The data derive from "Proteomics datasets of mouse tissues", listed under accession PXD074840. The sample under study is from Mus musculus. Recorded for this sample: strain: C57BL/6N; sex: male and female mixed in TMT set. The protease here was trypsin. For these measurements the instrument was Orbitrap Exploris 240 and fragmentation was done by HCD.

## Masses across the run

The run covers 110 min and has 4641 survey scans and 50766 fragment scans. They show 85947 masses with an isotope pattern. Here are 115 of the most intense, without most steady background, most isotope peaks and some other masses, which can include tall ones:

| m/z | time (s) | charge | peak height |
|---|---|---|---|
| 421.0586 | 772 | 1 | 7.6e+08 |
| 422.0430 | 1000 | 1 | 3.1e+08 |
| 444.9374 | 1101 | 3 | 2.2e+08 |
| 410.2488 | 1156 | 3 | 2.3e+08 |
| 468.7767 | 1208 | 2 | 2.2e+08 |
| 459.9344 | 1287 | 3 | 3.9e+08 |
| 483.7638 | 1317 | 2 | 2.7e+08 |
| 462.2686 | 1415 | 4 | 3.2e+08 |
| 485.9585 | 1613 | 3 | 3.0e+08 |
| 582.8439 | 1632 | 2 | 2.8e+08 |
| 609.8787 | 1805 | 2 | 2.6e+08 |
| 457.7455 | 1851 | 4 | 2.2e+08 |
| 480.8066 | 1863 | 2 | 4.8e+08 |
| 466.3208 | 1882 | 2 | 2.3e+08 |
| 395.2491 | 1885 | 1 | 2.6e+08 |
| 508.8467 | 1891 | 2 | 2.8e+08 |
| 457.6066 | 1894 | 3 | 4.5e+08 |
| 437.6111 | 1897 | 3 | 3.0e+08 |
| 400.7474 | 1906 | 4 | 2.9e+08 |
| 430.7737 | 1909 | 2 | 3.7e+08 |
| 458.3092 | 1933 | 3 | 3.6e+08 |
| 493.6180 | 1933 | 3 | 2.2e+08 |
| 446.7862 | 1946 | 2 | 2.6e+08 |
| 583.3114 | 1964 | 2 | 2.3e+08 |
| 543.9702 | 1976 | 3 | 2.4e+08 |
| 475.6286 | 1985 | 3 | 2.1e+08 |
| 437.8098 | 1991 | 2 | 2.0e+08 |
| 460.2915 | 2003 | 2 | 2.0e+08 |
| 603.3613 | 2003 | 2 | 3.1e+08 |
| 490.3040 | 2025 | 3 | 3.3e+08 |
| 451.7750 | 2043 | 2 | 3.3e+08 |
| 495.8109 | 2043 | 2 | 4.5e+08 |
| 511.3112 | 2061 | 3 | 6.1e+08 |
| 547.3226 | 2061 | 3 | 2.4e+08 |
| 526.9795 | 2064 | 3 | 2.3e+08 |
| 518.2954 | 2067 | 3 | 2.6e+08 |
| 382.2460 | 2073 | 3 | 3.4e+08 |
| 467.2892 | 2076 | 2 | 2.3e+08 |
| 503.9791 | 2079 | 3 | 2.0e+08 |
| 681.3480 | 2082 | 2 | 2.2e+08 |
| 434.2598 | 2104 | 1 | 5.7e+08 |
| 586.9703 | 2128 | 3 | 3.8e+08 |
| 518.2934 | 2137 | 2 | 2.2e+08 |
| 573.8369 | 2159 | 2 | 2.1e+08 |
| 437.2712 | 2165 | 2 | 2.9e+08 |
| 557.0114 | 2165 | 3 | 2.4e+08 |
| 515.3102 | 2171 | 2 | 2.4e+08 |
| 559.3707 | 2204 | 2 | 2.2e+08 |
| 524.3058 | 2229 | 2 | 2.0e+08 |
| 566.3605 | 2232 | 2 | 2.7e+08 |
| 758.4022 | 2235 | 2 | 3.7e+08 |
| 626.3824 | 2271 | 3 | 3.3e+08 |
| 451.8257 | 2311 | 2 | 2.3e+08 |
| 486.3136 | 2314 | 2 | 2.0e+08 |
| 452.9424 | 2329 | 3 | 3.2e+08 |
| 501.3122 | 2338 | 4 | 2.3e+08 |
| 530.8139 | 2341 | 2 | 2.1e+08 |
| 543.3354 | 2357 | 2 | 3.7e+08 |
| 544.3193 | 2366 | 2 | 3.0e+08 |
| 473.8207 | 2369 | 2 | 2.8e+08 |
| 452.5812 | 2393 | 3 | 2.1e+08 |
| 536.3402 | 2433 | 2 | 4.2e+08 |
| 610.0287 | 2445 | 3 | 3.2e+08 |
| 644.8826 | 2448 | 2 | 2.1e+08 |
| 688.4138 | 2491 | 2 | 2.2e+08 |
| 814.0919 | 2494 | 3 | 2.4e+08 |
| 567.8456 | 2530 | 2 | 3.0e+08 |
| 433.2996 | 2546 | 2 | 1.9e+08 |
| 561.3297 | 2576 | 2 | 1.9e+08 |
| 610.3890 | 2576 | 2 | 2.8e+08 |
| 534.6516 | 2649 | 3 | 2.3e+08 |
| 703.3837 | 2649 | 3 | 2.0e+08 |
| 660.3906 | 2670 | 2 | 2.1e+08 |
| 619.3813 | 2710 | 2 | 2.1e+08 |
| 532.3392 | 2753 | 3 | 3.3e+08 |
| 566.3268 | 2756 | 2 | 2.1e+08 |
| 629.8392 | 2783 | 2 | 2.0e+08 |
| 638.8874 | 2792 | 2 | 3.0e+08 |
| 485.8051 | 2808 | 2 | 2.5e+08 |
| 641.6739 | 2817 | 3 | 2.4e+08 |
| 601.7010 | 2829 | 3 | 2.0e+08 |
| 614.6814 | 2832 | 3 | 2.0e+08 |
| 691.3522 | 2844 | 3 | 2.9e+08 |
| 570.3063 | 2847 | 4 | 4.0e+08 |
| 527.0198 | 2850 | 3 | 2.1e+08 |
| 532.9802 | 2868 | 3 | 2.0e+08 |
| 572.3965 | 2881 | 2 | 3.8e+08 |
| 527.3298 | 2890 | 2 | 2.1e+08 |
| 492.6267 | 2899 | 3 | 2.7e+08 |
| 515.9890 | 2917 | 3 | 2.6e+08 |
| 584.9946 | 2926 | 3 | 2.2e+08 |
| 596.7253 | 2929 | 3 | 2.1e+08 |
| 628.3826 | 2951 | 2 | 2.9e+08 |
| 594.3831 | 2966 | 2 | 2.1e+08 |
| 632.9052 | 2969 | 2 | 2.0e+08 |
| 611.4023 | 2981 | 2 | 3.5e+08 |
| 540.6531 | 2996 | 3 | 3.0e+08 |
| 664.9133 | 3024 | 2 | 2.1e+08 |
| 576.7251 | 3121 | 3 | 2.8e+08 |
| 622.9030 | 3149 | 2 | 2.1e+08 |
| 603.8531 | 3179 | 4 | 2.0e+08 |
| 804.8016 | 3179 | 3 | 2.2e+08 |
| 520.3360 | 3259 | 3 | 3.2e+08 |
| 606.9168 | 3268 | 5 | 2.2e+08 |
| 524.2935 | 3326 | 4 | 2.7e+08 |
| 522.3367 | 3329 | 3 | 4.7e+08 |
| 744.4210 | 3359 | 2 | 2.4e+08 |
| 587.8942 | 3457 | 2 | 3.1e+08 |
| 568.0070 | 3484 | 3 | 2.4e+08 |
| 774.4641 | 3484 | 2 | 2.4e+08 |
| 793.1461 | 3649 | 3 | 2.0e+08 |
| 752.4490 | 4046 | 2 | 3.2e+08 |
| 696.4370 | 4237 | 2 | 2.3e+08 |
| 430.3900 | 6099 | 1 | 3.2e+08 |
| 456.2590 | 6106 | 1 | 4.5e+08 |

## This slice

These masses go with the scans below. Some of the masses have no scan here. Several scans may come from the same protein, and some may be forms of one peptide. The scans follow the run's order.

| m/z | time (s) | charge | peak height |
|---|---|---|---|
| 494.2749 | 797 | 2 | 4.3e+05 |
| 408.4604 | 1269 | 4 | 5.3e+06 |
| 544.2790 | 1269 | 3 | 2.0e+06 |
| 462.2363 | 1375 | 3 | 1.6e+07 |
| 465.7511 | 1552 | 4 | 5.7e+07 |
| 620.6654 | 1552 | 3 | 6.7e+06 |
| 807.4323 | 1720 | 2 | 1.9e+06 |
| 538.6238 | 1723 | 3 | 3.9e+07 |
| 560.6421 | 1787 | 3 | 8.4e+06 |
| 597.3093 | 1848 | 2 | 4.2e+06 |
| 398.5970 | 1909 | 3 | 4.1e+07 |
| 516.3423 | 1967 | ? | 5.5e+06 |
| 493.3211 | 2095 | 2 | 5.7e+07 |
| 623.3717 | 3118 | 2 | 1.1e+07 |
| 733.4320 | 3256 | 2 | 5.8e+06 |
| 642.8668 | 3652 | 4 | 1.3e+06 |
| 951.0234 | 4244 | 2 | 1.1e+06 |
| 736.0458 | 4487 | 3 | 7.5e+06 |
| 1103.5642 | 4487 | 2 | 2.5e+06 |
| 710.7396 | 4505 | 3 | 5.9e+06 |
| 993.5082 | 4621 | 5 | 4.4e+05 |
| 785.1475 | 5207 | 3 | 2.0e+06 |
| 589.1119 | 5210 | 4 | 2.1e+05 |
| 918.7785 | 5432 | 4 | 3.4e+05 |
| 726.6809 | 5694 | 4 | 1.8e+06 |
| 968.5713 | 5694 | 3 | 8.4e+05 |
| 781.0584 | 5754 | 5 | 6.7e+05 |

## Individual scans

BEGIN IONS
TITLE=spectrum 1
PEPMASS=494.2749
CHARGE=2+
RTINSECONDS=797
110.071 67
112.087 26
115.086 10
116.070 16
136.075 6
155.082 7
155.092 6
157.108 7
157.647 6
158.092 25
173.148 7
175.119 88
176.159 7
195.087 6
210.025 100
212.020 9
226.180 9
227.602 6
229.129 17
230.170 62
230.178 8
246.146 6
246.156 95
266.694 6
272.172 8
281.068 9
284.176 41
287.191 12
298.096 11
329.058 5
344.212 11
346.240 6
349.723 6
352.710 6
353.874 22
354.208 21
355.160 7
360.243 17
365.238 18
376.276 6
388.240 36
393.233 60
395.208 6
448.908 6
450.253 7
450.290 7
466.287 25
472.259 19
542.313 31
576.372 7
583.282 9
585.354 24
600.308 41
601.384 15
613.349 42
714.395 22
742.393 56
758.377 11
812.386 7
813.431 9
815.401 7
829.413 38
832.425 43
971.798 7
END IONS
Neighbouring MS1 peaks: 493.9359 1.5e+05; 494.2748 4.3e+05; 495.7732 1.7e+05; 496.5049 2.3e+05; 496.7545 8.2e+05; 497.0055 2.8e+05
Ranking:
1. [TMT6plex]-GTPGAEAR [0.99]
Assigned peaks:
- Imm-R-NH3, 112.087
- y(1)-H2O, 157.108
- y(1)-NH3, 158.092
- y(1), 175.119
- y(2)-NH3, 229.129
- tag ion, 230.170
- y(2), 246.156
- b(1), 287.191
- internal PGAE, 355.160
- a(2), 360.243
- b(2), 388.240
- b(4), 542.313
- y(6)-NH3, 583.282
- a(5), 585.354
- y(6), 600.308
- b(5), 613.349
- a(6), 714.395
- b(6), 742.393
- b(7), 813.431

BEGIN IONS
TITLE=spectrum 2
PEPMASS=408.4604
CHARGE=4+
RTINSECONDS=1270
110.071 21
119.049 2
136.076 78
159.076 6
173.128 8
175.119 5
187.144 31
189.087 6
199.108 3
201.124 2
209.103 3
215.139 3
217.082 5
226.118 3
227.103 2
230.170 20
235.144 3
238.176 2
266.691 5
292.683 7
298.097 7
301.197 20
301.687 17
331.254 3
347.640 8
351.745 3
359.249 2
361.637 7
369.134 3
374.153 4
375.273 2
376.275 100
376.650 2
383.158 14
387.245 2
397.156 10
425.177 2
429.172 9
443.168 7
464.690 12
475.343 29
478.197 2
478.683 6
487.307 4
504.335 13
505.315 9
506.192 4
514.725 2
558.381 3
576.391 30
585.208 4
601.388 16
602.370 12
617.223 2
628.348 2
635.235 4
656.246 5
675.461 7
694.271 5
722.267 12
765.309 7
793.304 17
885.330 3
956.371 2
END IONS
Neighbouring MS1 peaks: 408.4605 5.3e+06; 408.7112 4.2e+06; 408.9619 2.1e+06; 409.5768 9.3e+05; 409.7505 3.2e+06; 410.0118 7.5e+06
Ranking:
1. ASEAHC[Carbamidomethyl]HYVTVK[TMT6plex] [0.99]
Assigned peaks:
- Imm-H, 110.071
- Imm-Y, 136.076
- b(2), 159.076
- internal VT-CO, 173.128
- internal SE-CO, 189.087
- internal VT, 201.124
- internal AH, 209.103
- internal SE, 217.082
- tag ion, 230.170
- y(2)²⁺, 238.176
- internal HC[Carbamidomethyl], 298.097
- y(1)-NH3, 359.249
- internal AHC[Carbamidomethyl], 369.134
- y(1), 376.275
- b(7)²⁺, 397.156
- internal SEAH, 425.177
- y(2), 475.343
- b(8)²⁺, 478.683
- internal AHC[Carbamidomethyl]H, 506.192
- y(3)-H2O, 558.381
- y(3), 576.391
- b(6), 656.246
- y(4), 675.461
- a(7), 765.309
- b(7), 793.304
- b(8), 956.371

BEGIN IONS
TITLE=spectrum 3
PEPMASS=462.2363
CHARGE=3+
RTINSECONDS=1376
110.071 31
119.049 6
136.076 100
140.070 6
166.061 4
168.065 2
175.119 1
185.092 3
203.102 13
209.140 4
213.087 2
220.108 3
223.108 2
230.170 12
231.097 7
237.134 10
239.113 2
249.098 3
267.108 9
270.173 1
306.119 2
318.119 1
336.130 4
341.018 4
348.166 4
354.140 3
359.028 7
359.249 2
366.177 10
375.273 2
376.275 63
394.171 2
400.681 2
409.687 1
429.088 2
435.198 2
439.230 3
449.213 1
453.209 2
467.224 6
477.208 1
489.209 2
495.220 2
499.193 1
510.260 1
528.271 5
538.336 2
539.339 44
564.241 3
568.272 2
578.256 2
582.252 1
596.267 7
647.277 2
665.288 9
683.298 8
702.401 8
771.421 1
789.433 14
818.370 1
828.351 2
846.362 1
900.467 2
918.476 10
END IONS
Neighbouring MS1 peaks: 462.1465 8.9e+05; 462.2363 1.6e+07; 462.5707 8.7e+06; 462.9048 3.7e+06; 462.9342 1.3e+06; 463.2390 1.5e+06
Ranking:
1. TEVHESYYK[TMT6plex] [0.99]
Assigned peaks:
- Imm-H, 110.071
- Imm-Y, 136.076
- a(2), 203.102
- internal VH-CO, 209.140
- b(2)-H2O, 213.087
- tag ion, 230.170
- b(2), 231.097
- internal VH, 237.134
- internal HE-CO, 239.113
- internal HE-H2O, 249.098
- internal HE, 267.108
- y(2)²⁺, 270.173
- internal HES-H2O, 336.130
- internal EVH-H2O, 348.166
- internal HES, 354.140
- y(1)-NH3, 359.249
- internal EVH, 366.177
- y(1), 376.275
- a(4), 439.230
- b(4)-H2O, 449.213
- internal VHES, 453.209
- b(4), 467.224
- internal EVHE, 495.220
- y(6)²⁺, 528.271
- y(2), 539.339
- a(5), 568.272
- b(5)-H2O, 578.256
- b(5), 596.267
- b(6)-H2O, 665.288
- b(6), 683.298
- y(3), 702.401
- y(4)-H2O, 771.421
- y(4), 789.433
- a(7), 818.370
- b(7)-H2O, 828.351
- b(7), 846.362
- y(5)-H2O, 900.467
- y(5), 918.476

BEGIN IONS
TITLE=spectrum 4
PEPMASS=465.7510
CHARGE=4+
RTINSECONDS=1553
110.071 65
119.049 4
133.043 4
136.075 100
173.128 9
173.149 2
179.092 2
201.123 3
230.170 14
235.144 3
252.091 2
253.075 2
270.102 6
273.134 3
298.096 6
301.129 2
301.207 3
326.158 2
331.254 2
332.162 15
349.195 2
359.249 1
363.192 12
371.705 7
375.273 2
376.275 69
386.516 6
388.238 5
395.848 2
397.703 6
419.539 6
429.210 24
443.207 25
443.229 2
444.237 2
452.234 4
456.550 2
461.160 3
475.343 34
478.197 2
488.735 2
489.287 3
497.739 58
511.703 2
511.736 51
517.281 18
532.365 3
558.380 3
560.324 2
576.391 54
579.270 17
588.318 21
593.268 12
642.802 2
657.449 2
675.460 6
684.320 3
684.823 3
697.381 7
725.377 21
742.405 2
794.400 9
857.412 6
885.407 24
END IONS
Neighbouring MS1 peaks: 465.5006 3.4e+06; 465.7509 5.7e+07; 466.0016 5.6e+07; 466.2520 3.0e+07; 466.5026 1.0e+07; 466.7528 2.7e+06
Against scan 2, this peptide measures about 229.16 Da heavier. Recurring here: that scan's y(1), y(2), y(3) and y(4). Moved by the same mass, divided by the ion's charge: that scan's b(2) to 388.238, b(6) to 885.407, b(7)²⁺ to 511.736, b(8)²⁺ to 593.268.
Ranking:
1. [TMT6plex]-ASEAHC[Carbamidomethyl]HYVTVK[TMT6plex] [0.99]
Assigned peaks:
- Imm-H, 110.071
- Imm-C(cam), 133.043
- Imm-Y, 136.075
- internal VT-CO, 173.128
- internal VT, 201.123
- tag ion, 230.170
- internal HC[Carbamidomethyl]-CO, 270.102
- internal HY-CO, 273.134
- internal HC[Carbamidomethyl], 298.096
- internal HY, 301.129
- b(1), 301.207
- y(1)-NH3, 359.249
- b(5)²⁺, 363.192
- y(1), 376.275
- b(2), 388.238
- b(8)³⁺, 395.848
- b(6)²⁺, 443.207
- internal C[Carbamidomethyl]HY, 461.160
- y(2), 475.343
- a(3), 489.287
- b(7)²⁺, 511.736
- b(3), 517.281
- y(3)-H2O, 558.380
- a(4), 560.324
- y(3), 576.391
- b(4), 588.318
- b(8)²⁺, 593.268
- b(9)²⁺, 642.802
- y(4)-H2O, 657.449
- y(4), 675.460
- b(10)-H2O²⁺, 684.320
- b(10)-H2O²⁺ 13C, 684.823
- a(5), 697.381
- b(5), 725.377
- a(6), 857.412
- b(6), 885.407

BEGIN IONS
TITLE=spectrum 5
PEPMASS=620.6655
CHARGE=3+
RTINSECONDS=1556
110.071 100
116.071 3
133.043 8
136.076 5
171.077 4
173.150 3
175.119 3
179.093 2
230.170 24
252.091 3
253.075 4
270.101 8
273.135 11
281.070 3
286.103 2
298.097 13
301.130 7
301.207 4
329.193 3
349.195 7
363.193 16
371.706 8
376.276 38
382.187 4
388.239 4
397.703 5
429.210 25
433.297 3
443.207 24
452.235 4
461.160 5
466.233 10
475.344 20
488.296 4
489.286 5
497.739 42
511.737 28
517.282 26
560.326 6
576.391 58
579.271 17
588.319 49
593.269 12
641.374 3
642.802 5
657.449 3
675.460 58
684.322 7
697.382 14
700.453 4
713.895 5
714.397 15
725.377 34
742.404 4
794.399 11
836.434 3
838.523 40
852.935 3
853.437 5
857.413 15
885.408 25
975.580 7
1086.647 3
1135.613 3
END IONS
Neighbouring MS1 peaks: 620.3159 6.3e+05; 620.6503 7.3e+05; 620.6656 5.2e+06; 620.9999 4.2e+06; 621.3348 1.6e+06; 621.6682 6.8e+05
Same neutral mass as scan 4, at another charge and at about the same time. Recurring here: that scan's b(6)²⁺, b(7)²⁺, b(8)²⁺, b(9)²⁺, y(1), y(2), y(3) and y(4).
Ranking:
1. [TMT6plex]-ASEAHC[Carbamidomethyl]HYVTVK[TMT6plex] [0.99]
Assigned peaks:
- Imm-H, 110.071
- Imm-C(cam), 133.043
- Imm-Y, 136.076
- tag ion, 230.170
- internal HC[Carbamidomethyl]-CO, 270.101
- internal HY-CO, 273.135
- internal HC[Carbamidomethyl], 298.097
- internal HY, 301.130
- b(1), 301.207
- b(5)²⁺, 363.193
- y(1), 376.276
- b(2), 388.239
- b(6)²⁺, 443.207
- internal C[Carbamidomethyl]HY, 461.160
- y(2), 475.344
- y(6)²⁺, 488.296
- a(3), 489.286
- b(7)²⁺, 511.737
- b(3), 517.282
- a(4), 560.326
- y(3), 576.391
- b(4), 588.319
- b(8)²⁺, 593.269
- b(9)²⁺, 642.802
- y(4)-H2O, 657.449
- y(4), 675.460
- b(10)-H2O²⁺, 684.322
- a(5), 697.382
- b(5), 725.377
- y(5), 838.523
- a(6), 857.413
- b(6), 885.408
- y(6), 975.580
- y(7), 1135.613

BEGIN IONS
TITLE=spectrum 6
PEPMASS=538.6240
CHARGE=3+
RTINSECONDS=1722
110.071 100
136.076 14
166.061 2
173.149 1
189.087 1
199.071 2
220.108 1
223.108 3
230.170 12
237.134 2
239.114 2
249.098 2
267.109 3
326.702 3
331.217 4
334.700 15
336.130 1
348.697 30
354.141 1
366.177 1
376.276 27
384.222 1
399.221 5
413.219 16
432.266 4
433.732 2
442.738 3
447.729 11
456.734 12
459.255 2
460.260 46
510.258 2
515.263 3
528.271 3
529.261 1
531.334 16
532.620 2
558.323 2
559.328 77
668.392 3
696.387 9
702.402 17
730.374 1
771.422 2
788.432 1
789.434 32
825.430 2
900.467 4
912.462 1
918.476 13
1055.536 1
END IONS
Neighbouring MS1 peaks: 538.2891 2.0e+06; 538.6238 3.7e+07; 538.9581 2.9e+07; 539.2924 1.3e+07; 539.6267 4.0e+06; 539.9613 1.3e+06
Relative to scan 3, the neutral mass is about 229.16 Da heavier. The peaks in common include scan 3's y(1), y(3), y(4), y(5) and y(6)²⁺. Moved by the same mass: that scan's b(2) to 460.260, b(4) to 696.387, b(5) to 825.430, b(6) to 912.462.
Ranking:
1. [TMT6plex]-TEVHESYYK[TMT6plex] [0.99]
Assigned peaks:
- Imm-H, 110.071
- Imm-Y, 136.076
- tag ion, 230.170
- internal VH, 237.134
- internal HE-CO, 239.114
- internal HE-H2O, 249.098
- internal HE, 267.109
- b(1), 331.217
- internal HES-H2O, 336.130
- b(4)²⁺, 348.697
- internal HES, 354.141
- internal EVH, 366.177
- y(1), 376.276
- b(5)²⁺, 413.219
- a(2), 432.266
- b(6)-H2O²⁺, 447.729
- b(6)²⁺, 456.734
- b(2), 460.260
- y(6)²⁺, 528.271
- b(7)-H2O²⁺, 529.261
- a(3), 531.334
- p-H2O³⁺, 532.620
- b(3), 559.328
- a(4), 668.392
- b(4), 696.387
- y(3), 702.402
- y(4)-H2O, 771.422
- y(4), 789.434
- b(5), 825.430
- y(5)-H2O, 900.467
- b(6), 912.462
- y(5), 918.476
- y(6), 1055.536

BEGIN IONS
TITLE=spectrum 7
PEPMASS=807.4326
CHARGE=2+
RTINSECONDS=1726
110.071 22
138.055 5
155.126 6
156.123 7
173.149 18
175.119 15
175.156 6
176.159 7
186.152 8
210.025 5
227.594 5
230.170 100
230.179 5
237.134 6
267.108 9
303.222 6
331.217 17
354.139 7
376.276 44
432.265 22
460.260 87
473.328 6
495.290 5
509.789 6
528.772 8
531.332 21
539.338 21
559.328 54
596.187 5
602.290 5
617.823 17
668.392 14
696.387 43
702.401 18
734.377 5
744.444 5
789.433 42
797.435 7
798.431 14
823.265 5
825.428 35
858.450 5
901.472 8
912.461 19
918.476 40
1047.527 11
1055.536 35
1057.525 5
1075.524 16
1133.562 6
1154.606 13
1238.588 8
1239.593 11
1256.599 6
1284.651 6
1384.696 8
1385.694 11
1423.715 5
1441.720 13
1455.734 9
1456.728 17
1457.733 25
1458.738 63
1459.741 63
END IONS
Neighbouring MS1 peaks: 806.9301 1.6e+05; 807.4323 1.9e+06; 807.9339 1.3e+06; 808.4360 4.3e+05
The same neutral mass as scan 6, at another charge and at about the same time. Shared peaks include that scan's b(4), b(5), b(6), y(1), y(3), y(4), y(5) and y(6).
Ranking:
1. [TMT6plex]-TEVHESYYK[TMT6plex] [0.99]
Assigned peaks:
- Imm-H, 110.071
- tag ion, 230.170
- internal VH, 237.134
- internal HE, 267.108
- a(1), 303.222
- b(1), 331.217
- internal HES, 354.139
- y(1), 376.276
- a(2), 432.265
- b(2), 460.260
- a(3), 531.332
- y(2), 539.338
- b(3), 559.328
- a(4), 668.392
- b(4), 696.387
- y(3), 702.401
- y(4), 789.433
- a(5), 797.435
- p-H2O²⁺, 798.431
- b(5), 825.428
- b(6), 912.461
- y(5), 918.476
- a(7), 1047.527
- y(6), 1055.536
- b(7), 1075.524
- y(7), 1154.606
- b(8), 1238.588
- b(8) 13C, 1239.593

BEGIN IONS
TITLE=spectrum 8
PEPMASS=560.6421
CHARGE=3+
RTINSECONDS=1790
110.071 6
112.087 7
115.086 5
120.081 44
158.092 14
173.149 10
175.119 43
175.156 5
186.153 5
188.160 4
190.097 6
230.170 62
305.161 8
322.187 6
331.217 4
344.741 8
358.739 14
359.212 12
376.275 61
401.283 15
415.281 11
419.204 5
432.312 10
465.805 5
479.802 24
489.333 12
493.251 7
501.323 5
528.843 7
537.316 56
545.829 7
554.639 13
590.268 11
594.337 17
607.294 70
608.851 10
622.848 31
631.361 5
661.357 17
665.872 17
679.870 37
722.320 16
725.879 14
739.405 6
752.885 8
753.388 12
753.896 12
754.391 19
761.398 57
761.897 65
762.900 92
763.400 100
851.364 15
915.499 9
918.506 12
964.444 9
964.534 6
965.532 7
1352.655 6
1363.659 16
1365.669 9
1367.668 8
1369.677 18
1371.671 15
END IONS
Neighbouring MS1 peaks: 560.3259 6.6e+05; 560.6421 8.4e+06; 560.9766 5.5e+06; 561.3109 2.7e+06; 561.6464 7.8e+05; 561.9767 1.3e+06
Ranking:
1. [TMT6plex]-EK[TMT6plex]IEDNGNFR [0.99]
Assigned peaks:
- Imm-R-NH3, 112.087
- Imm-F, 120.081
- y(1)-NH3, 158.092
- y(1), 175.119
- tag ion, 230.170
- y(2)-NH3, 305.161
- y(2), 322.187
- a(1), 331.217
- b(2)²⁺, 358.739
- b(1), 359.212
- b(3)²⁺, 415.281
- y(3)-NH3, 419.204
- b(4)²⁺, 479.802
- y(4), 493.251
- b(5)²⁺, 537.316
- p-H2O³⁺, 554.639
- y(5)-NH3, 590.268
- b(6)²⁺, 594.337
- y(5), 607.294
- b(7)²⁺, 622.848
- y(9)²⁺, 661.357
- b(8)²⁺, 679.870
- y(6), 722.320
- y(7), 851.364
- y(8), 964.444

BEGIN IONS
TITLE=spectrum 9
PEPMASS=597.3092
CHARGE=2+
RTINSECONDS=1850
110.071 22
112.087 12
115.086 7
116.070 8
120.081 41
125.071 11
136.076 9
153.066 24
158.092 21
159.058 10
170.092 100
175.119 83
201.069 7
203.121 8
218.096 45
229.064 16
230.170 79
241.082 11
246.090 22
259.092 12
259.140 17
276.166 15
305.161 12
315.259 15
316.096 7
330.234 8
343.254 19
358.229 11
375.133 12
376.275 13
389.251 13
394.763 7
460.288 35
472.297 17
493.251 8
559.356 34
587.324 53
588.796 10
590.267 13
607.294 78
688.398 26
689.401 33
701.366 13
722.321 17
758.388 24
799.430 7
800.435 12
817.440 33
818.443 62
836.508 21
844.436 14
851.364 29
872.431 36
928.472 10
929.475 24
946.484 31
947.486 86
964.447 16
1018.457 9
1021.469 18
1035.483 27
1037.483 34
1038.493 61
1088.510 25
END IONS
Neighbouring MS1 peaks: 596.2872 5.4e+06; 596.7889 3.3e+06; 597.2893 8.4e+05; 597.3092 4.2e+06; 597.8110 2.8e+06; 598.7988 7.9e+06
Compared with scan 8, the neutral mass is about 486.30 Da lighter. Shared peaks include that scan's y(1), y(4), y(5), y(6) and y(7).
Ranking:
1. [TMT6plex]-IEDNGNFR [0.99]
Assigned peaks:
- Imm-R-NH3, 112.087
- Imm-F, 120.081
- y(1)-NH3, 158.092
- y(1), 175.119
- tag ion, 230.170
- y(2)-NH3, 305.161
- a(1), 315.259
- b(1), 343.254
- b(2), 472.297
- y(4), 493.251
- b(3), 587.324
- p-NH3²⁺, 588.796
- y(5)-NH3, 590.267
- y(5), 607.294
- b(4), 701.366
- y(6), 722.321
- b(5), 758.388
- a(6), 844.436
- y(7), 851.364
- b(6), 872.431

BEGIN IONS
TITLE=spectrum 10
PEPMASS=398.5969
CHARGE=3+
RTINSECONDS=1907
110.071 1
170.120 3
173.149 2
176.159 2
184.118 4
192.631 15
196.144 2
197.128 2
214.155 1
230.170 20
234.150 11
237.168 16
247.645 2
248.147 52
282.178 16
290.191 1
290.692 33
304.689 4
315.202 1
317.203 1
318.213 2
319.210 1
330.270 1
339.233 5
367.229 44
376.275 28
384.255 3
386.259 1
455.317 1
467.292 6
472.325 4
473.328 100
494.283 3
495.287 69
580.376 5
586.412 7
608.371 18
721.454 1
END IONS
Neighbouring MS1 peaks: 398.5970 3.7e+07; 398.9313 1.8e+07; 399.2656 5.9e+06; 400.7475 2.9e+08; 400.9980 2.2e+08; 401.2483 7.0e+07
Ranking:
1. [TMT6plex]-GLHALPK[TMT6plex] [0.80]
Assigned peaks:
- Imm-H, 110.071
- tag ion, 230.170
- y(2)²⁺, 237.168
- internal ALP, 282.178
- b(4)²⁺, 304.689
- y(1), 376.275
- y(2)-H2O, 455.317
- y(2), 473.328
- a(4), 580.376
- y(3), 586.412
- b(4), 608.371
- b(5), 721.454

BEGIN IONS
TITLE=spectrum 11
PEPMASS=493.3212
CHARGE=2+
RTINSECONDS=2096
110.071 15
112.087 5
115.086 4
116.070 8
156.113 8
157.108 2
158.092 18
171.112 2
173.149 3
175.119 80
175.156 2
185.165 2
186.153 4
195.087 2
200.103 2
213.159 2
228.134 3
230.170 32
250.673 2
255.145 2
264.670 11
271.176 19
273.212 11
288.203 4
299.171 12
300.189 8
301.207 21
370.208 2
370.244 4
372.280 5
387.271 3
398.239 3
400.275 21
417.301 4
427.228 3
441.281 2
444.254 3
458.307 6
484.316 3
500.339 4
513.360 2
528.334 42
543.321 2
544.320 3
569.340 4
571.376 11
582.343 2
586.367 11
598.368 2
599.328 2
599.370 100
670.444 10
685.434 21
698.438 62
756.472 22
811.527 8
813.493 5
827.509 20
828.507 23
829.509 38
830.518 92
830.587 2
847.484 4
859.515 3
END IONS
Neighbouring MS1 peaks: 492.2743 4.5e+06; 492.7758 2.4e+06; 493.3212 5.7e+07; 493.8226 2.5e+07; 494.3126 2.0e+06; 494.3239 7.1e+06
Ranking:
1. [TMT6plex]-AVQAVLR [0.99]
Assigned peaks:
- Imm-R-NH3, 112.087
- y(1)-H2O, 157.108
- y(1)-NH3, 158.092
- internal AV, 171.112
- y(1), 175.119
- internal VL-CO, 185.165
- internal QA, 200.103
- internal VL, 213.159
- internal VQ, 228.134
- tag ion, 230.170
- y(2)-NH3, 271.176
- a(1), 273.212
- y(2), 288.203
- internal VQA, 299.171
- b(1), 301.207
- y(3)-NH3, 370.244
- a(2), 372.280
- y(3), 387.271
- internal VQAV, 398.239
- b(2), 400.275
- y(4)-NH3, 441.281
- y(4), 458.307
- p-H2O²⁺, 484.316
- a(3), 500.339
- b(3), 528.334
- y(5)-NH3, 569.340
- a(4), 571.376
- b(4)-NH3, 582.343
- y(5), 586.367
- b(4), 599.370
- a(5), 670.444
- y(6), 685.434
- b(5), 698.438
- b(6), 811.527

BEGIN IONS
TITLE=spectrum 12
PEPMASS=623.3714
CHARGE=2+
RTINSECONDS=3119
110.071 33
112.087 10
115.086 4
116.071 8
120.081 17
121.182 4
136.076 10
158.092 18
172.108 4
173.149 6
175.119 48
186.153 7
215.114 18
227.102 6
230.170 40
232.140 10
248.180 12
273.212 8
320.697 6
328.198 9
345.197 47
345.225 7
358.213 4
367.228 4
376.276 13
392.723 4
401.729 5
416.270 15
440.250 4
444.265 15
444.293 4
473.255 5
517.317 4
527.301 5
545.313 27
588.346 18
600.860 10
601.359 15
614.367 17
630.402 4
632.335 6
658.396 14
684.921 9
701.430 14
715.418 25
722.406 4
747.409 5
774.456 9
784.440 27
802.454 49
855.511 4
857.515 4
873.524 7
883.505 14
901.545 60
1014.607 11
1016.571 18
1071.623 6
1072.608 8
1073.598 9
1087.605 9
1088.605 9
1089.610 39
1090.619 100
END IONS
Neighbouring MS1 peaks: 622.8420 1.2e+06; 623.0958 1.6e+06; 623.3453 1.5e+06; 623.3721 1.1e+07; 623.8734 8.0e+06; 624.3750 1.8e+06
Ranking:
1. [TMT6plex]-DVTLGSVLGR [0.99]
Assigned peaks:
- Imm-R-NH3, 112.087
- y(1)-NH3, 158.092
- y(1), 175.119
- y(2)-NH3, 215.114
- tag ion, 230.170
- y(2), 232.140
- y(3)-NH3, 328.198
- b(1), 345.197
- y(3), 345.225
- a(2), 416.270
- b(2), 444.265
- y(4), 444.293
- a(3), 517.317
- b(3)-H2O, 527.301
- b(3), 545.313
- y(6), 588.346
- p-H2O²⁺, 614.367
- a(4), 630.402
- b(4), 658.396
- y(7), 701.430
- b(5), 715.418
- a(6), 774.456
- b(6)-H2O, 784.440
- b(6), 802.454
- b(7)-H2O, 883.505
- y(9), 901.545
- b(8), 1014.607
- b(9), 1071.623

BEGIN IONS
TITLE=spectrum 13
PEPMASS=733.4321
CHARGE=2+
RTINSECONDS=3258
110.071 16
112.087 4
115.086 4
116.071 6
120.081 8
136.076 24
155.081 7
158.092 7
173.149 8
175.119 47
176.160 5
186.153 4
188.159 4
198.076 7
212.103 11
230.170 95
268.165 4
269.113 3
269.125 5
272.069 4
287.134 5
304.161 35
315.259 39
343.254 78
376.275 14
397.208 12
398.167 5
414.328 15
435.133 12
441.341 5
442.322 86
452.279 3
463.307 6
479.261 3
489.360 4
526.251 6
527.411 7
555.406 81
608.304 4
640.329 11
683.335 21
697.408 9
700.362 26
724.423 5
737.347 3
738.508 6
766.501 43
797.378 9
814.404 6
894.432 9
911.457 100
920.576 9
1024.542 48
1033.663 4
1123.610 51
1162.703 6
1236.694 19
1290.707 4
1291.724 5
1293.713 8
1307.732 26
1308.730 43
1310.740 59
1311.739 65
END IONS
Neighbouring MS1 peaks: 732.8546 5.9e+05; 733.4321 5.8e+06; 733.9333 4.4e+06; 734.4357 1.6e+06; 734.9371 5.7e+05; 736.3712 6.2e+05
Ranking:
1. [TMT6plex]-LVLPNPGLEER [0.99]
Assigned peaks:
- Imm-R-NH3, 112.087
- internal PG, 155.081
- y(1)-NH3, 158.092
- y(1), 175.119
- internal PN, 212.103
- tag ion, 230.170
- internal PGL, 268.165
- internal NPG, 269.125
- y(2)-NH3, 287.134
- y(2), 304.161
- a(1), 315.259
- b(1), 343.254
- internal PGLE, 397.208
- a(2), 414.328
- b(2), 442.322
- internal PNPGL, 479.261
- internal PGLEE, 526.251
- a(3), 527.411
- b(3), 555.406
- internal PNPGLE, 608.304
- y(6)-NH3, 683.335
- y(6), 700.362
- p-H2O²⁺, 724.423
- a(5), 738.508
- b(5), 766.501
- y(7)-NH3, 797.378
- y(7), 814.404
- y(8)-NH3, 894.432
- y(8), 911.457
- b(7), 920.576
- y(9), 1024.542
- b(8), 1033.663
- y(10), 1123.610
- b(9), 1162.703

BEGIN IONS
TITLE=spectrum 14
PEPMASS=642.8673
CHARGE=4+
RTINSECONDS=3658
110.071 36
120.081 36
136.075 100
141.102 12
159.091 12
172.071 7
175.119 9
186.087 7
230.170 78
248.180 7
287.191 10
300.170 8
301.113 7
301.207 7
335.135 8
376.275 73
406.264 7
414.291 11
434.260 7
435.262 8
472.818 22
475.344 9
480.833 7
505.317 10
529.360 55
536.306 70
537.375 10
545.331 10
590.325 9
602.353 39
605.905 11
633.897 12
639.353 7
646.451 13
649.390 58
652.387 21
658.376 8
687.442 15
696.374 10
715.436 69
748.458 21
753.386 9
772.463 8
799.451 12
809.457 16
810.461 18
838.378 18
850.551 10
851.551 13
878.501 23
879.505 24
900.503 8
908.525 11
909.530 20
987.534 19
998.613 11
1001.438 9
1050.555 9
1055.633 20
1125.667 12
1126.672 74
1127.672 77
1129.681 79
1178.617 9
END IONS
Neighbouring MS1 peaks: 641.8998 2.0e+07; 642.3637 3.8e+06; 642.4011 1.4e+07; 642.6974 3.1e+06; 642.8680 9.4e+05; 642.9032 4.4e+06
Ranking:
1. [TMT6plex]-TDYDNYIMIHLINK[TMT6plex]K[TMT6plex] [0.90]
Assigned peaks:
- Imm-H, 110.071
- Imm-Y, 136.075
- tag ion, 230.170
- y(1), 376.275
- y(4)²⁺, 480.833
- y(5)²⁺, 537.375
- y(6)²⁺, 605.905
- b(5), 838.378
- b(6), 1001.438

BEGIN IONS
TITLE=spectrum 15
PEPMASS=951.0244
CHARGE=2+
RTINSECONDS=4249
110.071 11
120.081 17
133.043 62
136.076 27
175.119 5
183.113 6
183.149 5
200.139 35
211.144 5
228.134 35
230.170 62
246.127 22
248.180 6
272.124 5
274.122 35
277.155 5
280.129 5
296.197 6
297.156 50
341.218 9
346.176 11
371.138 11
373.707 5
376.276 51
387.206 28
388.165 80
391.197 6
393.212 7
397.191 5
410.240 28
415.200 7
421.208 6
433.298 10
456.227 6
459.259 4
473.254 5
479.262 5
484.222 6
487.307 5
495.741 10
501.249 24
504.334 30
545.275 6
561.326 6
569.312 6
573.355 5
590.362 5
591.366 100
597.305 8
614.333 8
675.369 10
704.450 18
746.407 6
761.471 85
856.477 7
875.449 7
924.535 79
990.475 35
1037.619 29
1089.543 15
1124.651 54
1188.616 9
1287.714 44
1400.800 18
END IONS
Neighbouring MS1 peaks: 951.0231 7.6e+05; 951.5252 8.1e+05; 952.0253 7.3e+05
Ranking:
1. NLC[Carbamidomethyl]LLYSLYGISQK[TMT6plex] [0.99]
Assigned peaks:
- Imm-C(cam), 133.043
- Imm-Y, 136.076
- a(2), 200.139
- b(2), 228.134
- tag ion, 230.170
- internal LC[Carbamidomethyl]-CO, 246.127
- internal LC[Carbamidomethyl], 274.122
- internal LY, 277.155
- b(3)-NH3, 371.138
- y(1), 376.276
- internal LC[Carbamidomethyl]L, 387.206
- b(3), 388.165
- internal SLYG, 421.208
- a(4), 473.254
- b(4)-NH3, 484.222
- y(2)-NH3, 487.307
- b(4), 501.249
- y(2), 504.334
- y(3)-H2O, 573.355
- y(3), 591.366
- b(5)-NH3, 597.305
- b(5), 614.333
- y(4), 704.450
- y(5), 761.471
- y(6), 924.535
- y(7), 1037.619
- y(8), 1124.651
- y(9), 1287.714
- y(10), 1400.800

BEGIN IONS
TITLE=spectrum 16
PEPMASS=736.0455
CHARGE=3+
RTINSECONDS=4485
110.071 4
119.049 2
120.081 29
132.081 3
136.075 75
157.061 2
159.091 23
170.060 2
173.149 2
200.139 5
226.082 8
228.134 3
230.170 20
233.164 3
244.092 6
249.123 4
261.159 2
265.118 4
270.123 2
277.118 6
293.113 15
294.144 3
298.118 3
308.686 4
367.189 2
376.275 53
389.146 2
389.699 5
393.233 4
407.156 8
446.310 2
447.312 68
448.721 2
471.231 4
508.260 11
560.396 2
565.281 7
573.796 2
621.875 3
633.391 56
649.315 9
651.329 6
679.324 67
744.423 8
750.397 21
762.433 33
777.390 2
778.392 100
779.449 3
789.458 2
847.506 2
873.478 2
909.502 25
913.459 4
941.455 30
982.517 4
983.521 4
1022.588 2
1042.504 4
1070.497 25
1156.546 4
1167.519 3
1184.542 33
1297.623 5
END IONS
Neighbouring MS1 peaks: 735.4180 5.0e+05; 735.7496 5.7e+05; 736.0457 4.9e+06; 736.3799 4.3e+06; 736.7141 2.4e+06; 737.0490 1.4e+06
Ranking:
1. [TMT6plex]-YDGNVYENLFEWAK[TMT6plex] [0.99]
Assigned peaks:
- Imm-F, 120.081
- Imm-Y, 136.075
- Imm-W, 159.091
- internal NL-CO, 200.139
- internal EN-H2O, 226.082
- internal NL, 228.134
- tag ion, 230.170
- internal LF-CO, 233.164
- internal EN, 244.092
- internal FE-CO, 249.123
- internal LF, 261.159
- internal YE-CO, 265.118
- internal FE, 277.118
- internal YE, 293.113
- y(3)-NH3²⁺, 308.686
- y(1), 376.275
- internal YEN-H2O, 389.146
- b(1), 393.233
- internal YEN, 407.156
- y(2), 447.312
- b(2), 508.260
- b(3), 565.281
- y(3), 633.391
- a(4), 651.329
- b(4), 679.324
- y(4)-H2O, 744.423
- a(5), 750.397
- y(4), 762.433
- b(5), 778.392
- y(5), 909.502
- a(6), 913.459
- b(6), 941.455
- y(6), 1022.588
- a(7), 1042.504
- b(7), 1070.497
- a(8), 1156.546
- b(8)-NH3, 1167.519
- b(8), 1184.542
- b(9), 1297.623

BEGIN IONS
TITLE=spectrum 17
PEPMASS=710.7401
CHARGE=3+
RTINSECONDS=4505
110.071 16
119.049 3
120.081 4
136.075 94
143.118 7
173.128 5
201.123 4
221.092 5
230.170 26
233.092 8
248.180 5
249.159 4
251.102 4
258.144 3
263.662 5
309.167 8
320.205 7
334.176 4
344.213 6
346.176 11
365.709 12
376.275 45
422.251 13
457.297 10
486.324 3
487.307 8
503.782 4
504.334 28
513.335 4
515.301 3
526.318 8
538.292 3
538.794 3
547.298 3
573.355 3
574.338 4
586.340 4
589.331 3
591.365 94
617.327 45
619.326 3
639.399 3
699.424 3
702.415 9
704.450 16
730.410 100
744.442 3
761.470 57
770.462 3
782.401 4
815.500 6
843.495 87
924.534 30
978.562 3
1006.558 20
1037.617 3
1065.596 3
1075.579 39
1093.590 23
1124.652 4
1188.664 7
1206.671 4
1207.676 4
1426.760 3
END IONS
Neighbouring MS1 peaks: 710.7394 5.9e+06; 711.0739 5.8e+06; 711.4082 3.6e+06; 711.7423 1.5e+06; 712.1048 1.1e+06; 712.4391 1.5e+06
Compared with scan 15, this peptide measures about 229.16 Da heavier. The peaks in common include that scan's y(1), y(2), y(3), y(4), y(5), y(6), y(7) and y(8). Shifted by that mass: that scan's b(2) to 457.297, b(3) to 617.327, b(4) to 730.410, b(5) to 843.495.
Ranking:
1. [TMT6plex]-NLC[Carbamidomethyl]LLYSLYGISQK[TMT6plex] [0.99]
Assigned peaks:
- Imm-Y, 136.075
- internal SL-CO, 173.128
- internal SL, 201.123
- internal YG, 221.092
- tag ion, 230.170
- internal YS-H2O, 233.092
- internal YS, 251.102
- internal GIS, 258.144
- internal LYG, 334.176
- b(1), 344.213
- y(1), 376.275
- b(2), 457.297
- y(2)-H2O, 486.324
- y(2)-NH3, 487.307
- y(2), 504.334
- y(3)-H2O, 573.355
- y(3)-NH3, 574.338
- a(3), 589.331
- y(3), 591.365
- b(3), 617.327
- a(4), 702.415
- y(4), 704.450
- b(4), 730.410
- y(5)-NH3, 744.442
- y(5), 761.470
- a(5), 815.500
- b(5), 843.495
- y(6), 924.534
- a(6), 978.562
- b(6), 1006.558
- y(7), 1037.617
- a(7), 1065.596
- b(7)-H2O, 1075.579
- b(7), 1093.590
- y(8), 1124.652
- b(8)-H2O, 1188.664
- b(8), 1206.671
- b(8) 13C, 1207.676
- b(10), 1426.760

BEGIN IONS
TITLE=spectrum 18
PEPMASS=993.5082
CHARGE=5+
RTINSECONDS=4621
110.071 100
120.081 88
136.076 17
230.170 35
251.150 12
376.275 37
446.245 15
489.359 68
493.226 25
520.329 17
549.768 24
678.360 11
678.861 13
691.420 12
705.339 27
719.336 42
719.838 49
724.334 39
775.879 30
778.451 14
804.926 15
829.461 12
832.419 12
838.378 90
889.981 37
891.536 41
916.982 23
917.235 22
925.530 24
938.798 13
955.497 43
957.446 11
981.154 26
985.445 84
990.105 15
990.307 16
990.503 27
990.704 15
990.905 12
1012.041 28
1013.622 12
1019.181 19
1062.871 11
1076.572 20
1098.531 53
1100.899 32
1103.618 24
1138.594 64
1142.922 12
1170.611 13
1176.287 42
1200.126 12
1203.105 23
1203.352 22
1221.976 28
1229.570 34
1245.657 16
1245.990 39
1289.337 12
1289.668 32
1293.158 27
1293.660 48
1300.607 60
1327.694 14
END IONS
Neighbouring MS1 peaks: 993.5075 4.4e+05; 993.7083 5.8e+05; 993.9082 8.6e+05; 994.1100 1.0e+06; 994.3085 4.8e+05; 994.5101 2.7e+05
Ranking:
1. [TMT6plex]-TDYDNFLMAHLINEK[TMT6plex]DGETFQLMGLYGREPDLSSDIK[TMT6plex] [0.99]
Assigned peaks:
- Imm-H, 110.071
- Imm-F, 120.081
- Imm-Y, 136.076
- tag ion, 230.170
- internal HL, 251.150
- y(1), 376.275
- b(2), 446.245
- y(2), 489.359
- y(4), 691.420
- b(10)²⁺, 719.336
- b(10)²⁺ 13C, 719.838
- b(4), 724.334
- b(11)²⁺, 775.879
- y(5), 778.451
- y(12)²⁺, 804.926
- b(12)²⁺, 832.419
- b(5), 838.378
- y(14)²⁺, 889.981
- y(6), 891.536
- y(15)²⁺, 955.497
- a(6), 957.446
- b(21)³⁺, 981.154
- b(6), 985.445
- p-NH3⁵⁺, 990.105
- p-NH3⁵⁺ 13C, 990.307
- p-NH3⁵⁺ 13C2, 990.503
- p-NH3⁵⁺ 13C3, 990.704
- y(16)²⁺, 1012.041
- b(7), 1098.531
- y(25)³⁺, 1100.899
- y(8), 1103.618
- y(26)³⁺, 1138.594
- y(27)³⁺, 1176.287
- y(19)²⁺, 1200.126
- y(28)³⁺, 1221.976
- b(8), 1229.570
- y(29)³⁺, 1245.657
- y(29)³⁺ 13C, 1245.990
- y(30)³⁺, 1289.337
- y(30)³⁺ 13C, 1289.668
- y(21)²⁺, 1293.158
- y(21)²⁺ 13C, 1293.660
- b(9), 1300.607

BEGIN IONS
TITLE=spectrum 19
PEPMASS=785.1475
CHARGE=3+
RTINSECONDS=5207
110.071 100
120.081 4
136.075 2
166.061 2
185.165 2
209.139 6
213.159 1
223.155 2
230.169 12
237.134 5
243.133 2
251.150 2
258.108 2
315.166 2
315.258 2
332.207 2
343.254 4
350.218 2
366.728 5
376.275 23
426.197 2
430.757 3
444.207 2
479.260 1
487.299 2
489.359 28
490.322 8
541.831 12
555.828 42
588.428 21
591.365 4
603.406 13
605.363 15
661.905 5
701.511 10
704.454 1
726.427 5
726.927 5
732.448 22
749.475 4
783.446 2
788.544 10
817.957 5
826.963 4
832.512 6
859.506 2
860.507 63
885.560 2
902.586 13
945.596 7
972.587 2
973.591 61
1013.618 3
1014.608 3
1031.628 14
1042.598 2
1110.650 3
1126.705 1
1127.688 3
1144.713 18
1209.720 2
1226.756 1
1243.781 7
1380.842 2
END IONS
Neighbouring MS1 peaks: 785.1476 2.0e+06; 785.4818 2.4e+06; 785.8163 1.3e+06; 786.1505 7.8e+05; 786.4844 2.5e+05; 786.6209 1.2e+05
Ranking:
1. [TMT6plex]-LFLEQIHVLENSLVLK[TMT6plex] [0.99]
Assigned peaks:
- Imm-H, 110.071
- Imm-F, 120.081
- internal VL-CO, 185.165
- internal HV-CO, 209.139
- internal VL, 213.159
- internal IH-CO, 223.155
- tag ion, 230.169
- internal HV, 237.134
- internal LE, 243.133
- internal IH, 251.150
- internal EQ, 258.108
- internal NSL, 315.166
- a(1), 315.258
- b(1), 343.254
- internal IHV, 350.218
- y(1), 376.275
- internal LENS, 444.207
- internal HVLE, 479.260
- y(2), 489.359
- b(2), 490.322
- b(7)²⁺, 555.828
- y(3), 588.428
- b(3), 603.406
- b(8)²⁺, 605.363
- b(9)²⁺, 661.905
- y(4), 701.511
- a(4), 704.454
- b(10)²⁺, 726.427
- b(10)²⁺ 13C, 726.927
- b(4), 732.448
- b(11)²⁺, 783.446
- y(5), 788.544
- b(12)-H2O²⁺, 817.957
- b(12)²⁺, 826.963
- a(5), 832.512
- b(5), 860.507
- y(6)-NH3, 885.560
- y(6), 902.586
- a(6), 945.596
- b(6), 973.591
- y(7)-H2O, 1013.618
- y(7)-NH3, 1014.608
- y(7), 1031.628
- b(7), 1110.650
- y(8)-H2O, 1126.705
- y(8)-NH3, 1127.688
- y(8), 1144.713
- b(8), 1209.720
- y(9)-NH3, 1226.756
- y(9), 1243.781
- y(10), 1380.842

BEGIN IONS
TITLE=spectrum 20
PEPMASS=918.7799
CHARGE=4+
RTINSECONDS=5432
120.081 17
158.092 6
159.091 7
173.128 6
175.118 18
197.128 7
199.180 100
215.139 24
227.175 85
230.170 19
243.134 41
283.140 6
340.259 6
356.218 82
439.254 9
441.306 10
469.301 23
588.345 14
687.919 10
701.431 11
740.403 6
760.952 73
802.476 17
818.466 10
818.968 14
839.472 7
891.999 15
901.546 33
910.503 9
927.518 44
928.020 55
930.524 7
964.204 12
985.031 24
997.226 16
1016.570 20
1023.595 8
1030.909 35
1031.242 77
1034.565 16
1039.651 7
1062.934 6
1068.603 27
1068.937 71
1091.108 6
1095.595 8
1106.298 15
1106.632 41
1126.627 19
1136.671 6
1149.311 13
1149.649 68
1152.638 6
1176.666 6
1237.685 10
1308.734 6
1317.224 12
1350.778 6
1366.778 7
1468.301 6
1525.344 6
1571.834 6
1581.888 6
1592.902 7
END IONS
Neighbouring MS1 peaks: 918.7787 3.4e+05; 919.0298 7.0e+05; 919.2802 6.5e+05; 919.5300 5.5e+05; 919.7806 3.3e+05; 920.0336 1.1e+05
Compared with scan 12, the neutral mass is about 2426.36 Da heavier. The peaks in common include that scan's y(1), y(6), y(7) and y(9).
Ranking:
1. ILELLTVTRPNAVALVDAFDFK[TMT6plex]DVTLGSVLGR [0.99]
Assigned peaks:
- Imm-F, 120.081
- y(1)-NH3, 158.092
- y(1), 175.118
- internal LT-H2O, 197.128
- a(2), 199.180
- internal LT, 215.139
- b(2), 227.175
- tag ion, 230.170
- internal LE, 243.134
- internal PNA, 283.140
- b(3), 356.218
- a(4), 441.306
- b(4), 469.301
- y(6), 588.345
- y(7), 701.431
- y(12)²⁺, 760.952
- y(8), 802.476
- y(13)²⁺, 818.466
- y(13)²⁺ 13C, 818.968
- y(14)²⁺, 891.999
- y(9), 901.546
- y(15)²⁺, 927.518
- y(15)²⁺ 13C, 928.020
- y(24)³⁺, 930.524
- y(25)³⁺, 964.204
- y(16)²⁺, 985.031
- y(26)³⁺, 997.226
- y(10), 1016.570
- y(27)³⁺, 1030.909
- y(27)³⁺ 13C, 1031.242
- y(17)²⁺, 1034.565
- b(9), 1039.651
- y(28)³⁺, 1068.603
- y(28)³⁺ 13C, 1068.937
- y(18)²⁺, 1091.108
- y(29)³⁺, 1106.298
- y(29)³⁺ 13C, 1106.632
- y(19)²⁺, 1126.627
- y(30)³⁺, 1149.311
- y(23)²⁺, 1317.224

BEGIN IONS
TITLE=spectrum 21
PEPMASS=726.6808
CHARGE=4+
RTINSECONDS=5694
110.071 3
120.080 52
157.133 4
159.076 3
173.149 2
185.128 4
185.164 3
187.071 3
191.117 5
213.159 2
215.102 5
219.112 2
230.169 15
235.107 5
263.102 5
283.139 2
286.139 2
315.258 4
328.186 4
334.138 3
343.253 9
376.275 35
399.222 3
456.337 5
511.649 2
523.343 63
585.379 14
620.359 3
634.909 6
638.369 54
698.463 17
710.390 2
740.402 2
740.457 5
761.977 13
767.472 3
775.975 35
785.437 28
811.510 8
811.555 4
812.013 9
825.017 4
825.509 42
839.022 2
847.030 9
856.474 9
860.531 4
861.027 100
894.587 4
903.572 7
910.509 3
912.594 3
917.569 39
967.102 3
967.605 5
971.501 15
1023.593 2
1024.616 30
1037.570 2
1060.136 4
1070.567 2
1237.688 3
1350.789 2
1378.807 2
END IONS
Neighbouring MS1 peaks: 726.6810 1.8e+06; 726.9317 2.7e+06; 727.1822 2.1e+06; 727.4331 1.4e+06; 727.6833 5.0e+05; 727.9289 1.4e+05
Ranking:
1. [TMT6plex]-ILELLTVTRPNAVALVDAFDFK[TMT6plex] [0.99]
Assigned peaks:
- Imm-F, 120.080
- internal AL-CO, 157.133
- internal DA-CO, 159.076
- internal AL, 185.128
- internal LV-CO, 185.164
- internal DA, 187.071
- internal AF-CO, 191.117
- internal LV, 213.159
- internal VD, 215.102
- internal AF, 219.112
- tag ion, 230.169
- internal FD-CO, 235.107
- internal FD, 263.102
- internal PNA, 283.139
- internal VDA, 286.139
- a(1), 315.258
- internal LVD, 328.186
- internal DAF, 334.138
- b(1), 343.253
- y(1), 376.275
- internal ALVD, 399.222
- b(2), 456.337
- y(2), 523.343
- b(3), 585.379
- y(3)-H2O, 620.359
- b(9)²⁺, 634.909
- y(3), 638.369
- b(4), 698.463
- b(11)²⁺, 740.457
- b(12)²⁺, 775.975
- y(4), 785.437
- b(5), 811.555
- b(13)²⁺, 825.509
- y(5), 856.474
- b(14)²⁺, 861.027
- b(6)-H2O, 894.587
- b(6), 912.594
- b(15)²⁺, 917.569
- b(16)²⁺, 967.102
- b(16)²⁺ 13C, 967.605
- y(6), 971.501
- b(17)²⁺, 1024.616
- b(18)²⁺, 1060.136
- y(7), 1070.567

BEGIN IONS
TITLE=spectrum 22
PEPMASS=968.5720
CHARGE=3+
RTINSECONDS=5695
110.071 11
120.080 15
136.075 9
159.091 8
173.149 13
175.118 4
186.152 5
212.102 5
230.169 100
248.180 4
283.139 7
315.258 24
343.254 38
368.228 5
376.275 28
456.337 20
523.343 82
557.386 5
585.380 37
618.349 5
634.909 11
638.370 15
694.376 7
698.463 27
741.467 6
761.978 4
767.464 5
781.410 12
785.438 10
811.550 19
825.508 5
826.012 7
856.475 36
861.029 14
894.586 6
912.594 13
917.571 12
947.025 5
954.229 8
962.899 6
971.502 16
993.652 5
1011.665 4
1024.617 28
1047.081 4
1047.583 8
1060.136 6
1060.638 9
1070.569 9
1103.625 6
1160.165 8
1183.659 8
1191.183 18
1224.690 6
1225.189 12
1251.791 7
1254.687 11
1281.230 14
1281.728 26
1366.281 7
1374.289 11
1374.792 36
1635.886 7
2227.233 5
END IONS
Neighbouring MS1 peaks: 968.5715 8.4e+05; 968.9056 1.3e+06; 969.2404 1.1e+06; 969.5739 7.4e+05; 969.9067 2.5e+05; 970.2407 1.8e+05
The same neutral mass as scan 21, in a different charge state and at about the same time. Shared peaks include that scan's b(18)²⁺, y(1), y(2), y(3), y(4), y(5), y(6) and y(7).
Ranking:
1. [TMT6plex]-ILELLTVTRPNAVALVDAFDFK[TMT6plex] [0.99]
Assigned peaks:
- Imm-F, 120.080
- internal PN, 212.102
- tag ion, 230.169
- internal PNA, 283.139
- a(1), 315.258
- b(1), 343.254
- y(1), 376.275
- b(2), 456.337
- y(2), 523.343
- a(3), 557.386
- b(3), 585.380
- b(9)²⁺, 634.909
- y(3), 638.370
- b(4), 698.463
- b(12)-NH3²⁺, 767.464
- y(4), 785.438
- b(5), 811.550
- b(13)²⁺, 825.508
- b(13)²⁺ 13C, 826.012
- y(5), 856.475
- b(14)²⁺, 861.029
- b(6)-H2O, 894.586
- b(6), 912.594
- b(15)²⁺, 917.571
- y(15)²⁺, 947.025
- p-NH3³⁺, 962.899
- y(6), 971.502
- b(7)-H2O, 993.652
- b(7), 1011.665
- b(17)²⁺, 1024.617
- y(17)²⁺, 1047.081
- y(17)²⁺ 13C, 1047.583
- b(18)²⁺, 1060.136
- b(18)²⁺ 13C, 1060.638
- y(7), 1070.569
- y(18)²⁺, 1103.625
- y(19)²⁺, 1160.165
- y(8), 1183.659
- b(20)²⁺, 1191.183
- y(20)²⁺, 1224.690
- y(20)²⁺ 13C, 1225.189
- b(9)-NH3, 1251.791
- y(9), 1254.687
- y(21)²⁺, 1281.230
- y(21)²⁺ 13C, 1281.728
- y(13), 1635.886

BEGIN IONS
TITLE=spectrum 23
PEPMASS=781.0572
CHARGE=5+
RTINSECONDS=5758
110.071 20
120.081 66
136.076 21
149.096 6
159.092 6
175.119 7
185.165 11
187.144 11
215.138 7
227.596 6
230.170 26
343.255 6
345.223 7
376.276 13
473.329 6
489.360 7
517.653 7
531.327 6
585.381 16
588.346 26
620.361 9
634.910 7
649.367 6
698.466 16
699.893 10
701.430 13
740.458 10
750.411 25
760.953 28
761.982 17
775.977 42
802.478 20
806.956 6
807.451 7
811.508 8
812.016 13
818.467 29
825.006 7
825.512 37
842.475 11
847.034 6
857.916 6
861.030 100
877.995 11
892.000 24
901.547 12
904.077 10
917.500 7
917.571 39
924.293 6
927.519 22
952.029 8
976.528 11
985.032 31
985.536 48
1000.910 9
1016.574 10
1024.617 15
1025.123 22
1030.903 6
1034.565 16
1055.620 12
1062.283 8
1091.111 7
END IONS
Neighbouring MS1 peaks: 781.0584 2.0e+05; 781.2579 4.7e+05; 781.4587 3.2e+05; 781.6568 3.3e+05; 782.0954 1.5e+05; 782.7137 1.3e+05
Compared with scan 20, this peptide measures about 229.16 Da heavier. The peaks in common include scan 20's y(12)²⁺, y(13)²⁺, y(14)²⁺, y(15)²⁺, y(16)²⁺, y(17)²⁺, y(18)²⁺ and y(27)³⁺. Moved by the same mass: scan 20's b(3) to 585.381, b(4) to 698.466.
Ranking:
1. [TMT6plex]-ILELLTVTRPNAVALVDAFDFK[TMT6plex]DVTLGSVLGR [0.99]
Assigned peaks:
- Imm-F, 120.081
- y(1), 175.119
- internal LT-CO, 187.144
- internal LT, 215.138
- tag ion, 230.170
- b(1), 343.255
- y(3), 345.223
- y(5), 531.327
- b(3), 585.381
- y(6), 588.346
- internal DFK[TMT6plex], 620.361
- b(9)²⁺, 634.910
- b(4), 698.466
- y(7), 701.430
- b(11)²⁺, 740.458
- y(12)²⁺, 760.953
- b(12)²⁺, 775.977
- y(8), 802.478
- y(13)²⁺, 818.467
- b(13)²⁺, 825.512
- b(14)²⁺, 861.030
- y(14)²⁺, 892.000
- y(9), 901.547
- b(15)²⁺, 917.571
- y(15)²⁺, 927.519
- y(16)-NH3²⁺, 976.528
- y(16)²⁺, 985.032
- y(16)²⁺ 13C, 985.536
- b(23)³⁺, 1000.910
- y(10), 1016.574
- b(17)²⁺, 1024.617
- b(17)²⁺ 13C, 1025.123
- y(27)³⁺, 1030.903
- y(17)²⁺, 1034.565
- y(18)²⁺, 1091.111

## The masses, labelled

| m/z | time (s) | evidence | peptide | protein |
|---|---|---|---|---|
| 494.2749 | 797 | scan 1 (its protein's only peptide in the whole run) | [TMT6plex]-GTPGAEAR | Sdhaf1 (rests on one peptide) |
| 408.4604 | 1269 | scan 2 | ASEAHC[Carbamidomethyl]HYVTVK[TMT6plex] | Acox1 |
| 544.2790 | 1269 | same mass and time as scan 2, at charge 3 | ASEAHC[Carbamidomethyl]HYVTVK[TMT6plex] | Acox1 |
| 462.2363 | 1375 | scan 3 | TEVHESYYK[TMT6plex] | Acox1 |
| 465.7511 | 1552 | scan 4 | [TMT6plex]-ASEAHC[Carbamidomethyl]HYVTVK[TMT6plex] | Acox1 |
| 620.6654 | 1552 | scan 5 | [TMT6plex]-ASEAHC[Carbamidomethyl]HYVTVK[TMT6plex] | Acox1 |
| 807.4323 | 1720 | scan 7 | [TMT6plex]-TEVHESYYK[TMT6plex] | Acox1 |
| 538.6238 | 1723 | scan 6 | [TMT6plex]-TEVHESYYK[TMT6plex] | Acox1 |
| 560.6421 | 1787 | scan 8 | [TMT6plex]-EK[TMT6plex]IEDNGNFR | Mup11 (or a close relative) |
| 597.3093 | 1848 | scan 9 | [TMT6plex]-IEDNGNFR | Mup11 (or a close relative) |
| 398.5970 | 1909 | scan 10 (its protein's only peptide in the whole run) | [TMT6plex]-GLHALPK[TMT6plex] (uncertain) | Slit3, if the peptide is right (rests on one peptide) |
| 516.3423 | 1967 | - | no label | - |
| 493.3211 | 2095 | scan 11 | [TMT6plex]-AVQAVLR | Acox1 (or a close relative) |
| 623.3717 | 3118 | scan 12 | [TMT6plex]-DVTLGSVLGR | Acox1 |
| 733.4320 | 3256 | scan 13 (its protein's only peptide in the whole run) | [TMT6plex]-LVLPNPGLEER | Slc6a19 (rests on one peptide) |
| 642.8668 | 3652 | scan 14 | [TMT6plex]-TDYDNYIMIHLINK[TMT6plex]K[TMT6plex] | Mup3 (or a close relative) |
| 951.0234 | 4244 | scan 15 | NLC[Carbamidomethyl]LLYSLYGISQK[TMT6plex] | Acox1 |
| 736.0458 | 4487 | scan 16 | [TMT6plex]-YDGNVYENLFEWAK[TMT6plex] | Acox1 |
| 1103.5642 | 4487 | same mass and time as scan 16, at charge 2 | [TMT6plex]-YDGNVYENLFEWAK[TMT6plex] | Acox1 |
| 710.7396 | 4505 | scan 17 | [TMT6plex]-NLC[Carbamidomethyl]LLYSLYGISQK[TMT6plex] | Acox1 |
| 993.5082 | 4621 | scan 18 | [TMT6plex]-TDYDNFLMAHLINEK[TMT6plex]DGETFQLMGLYGREPDLSSDIK[TMT6plex] | Mup11 (or a close relative) |
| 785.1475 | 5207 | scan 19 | [TMT6plex]-LFLEQIHVLENSLVLK[TMT6plex] | Mup11 (or a close relative) |
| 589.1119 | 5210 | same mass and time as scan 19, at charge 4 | [TMT6plex]-LFLEQIHVLENSLVLK[TMT6plex] | Mup11 (or a close relative) |
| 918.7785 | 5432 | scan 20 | ILELLTVTRPNAVALVDAFDFK[TMT6plex]DVTLGSVLGR | Acox1 |
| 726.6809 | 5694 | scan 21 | [TMT6plex]-ILELLTVTRPNAVALVDAFDFK[TMT6plex] | Acox1 |
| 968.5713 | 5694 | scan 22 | [TMT6plex]-ILELLTVTRPNAVALVDAFDFK[TMT6plex] | Acox1 |
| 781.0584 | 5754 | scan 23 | [TMT6plex]-ILELLTVTRPNAVALVDAFDFK[TMT6plex]DVTLGSVLGR | Acox1 |

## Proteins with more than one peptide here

- Scans 2, 3, 4, 5, 6, 7, 11, 12, 15, 16, 17, 20, 21, 22 and 23: 8 peptides of Peroxisomal acyl-coenzyme A oxidase 1 (Acox1, Q9R0H0). These scans cover residues 526-537, 550-570, 592-637 and 644-652 of its 661 residues. 1 of the peptides could also come from a close relative.
- Scans 8, 9, 18 and 19: 4 peptides of Major urinary protein 11 (Mup11, P04938). These scans cover residues 49-74 and 114-150 of its 181 residues. Each could also come from a close relative.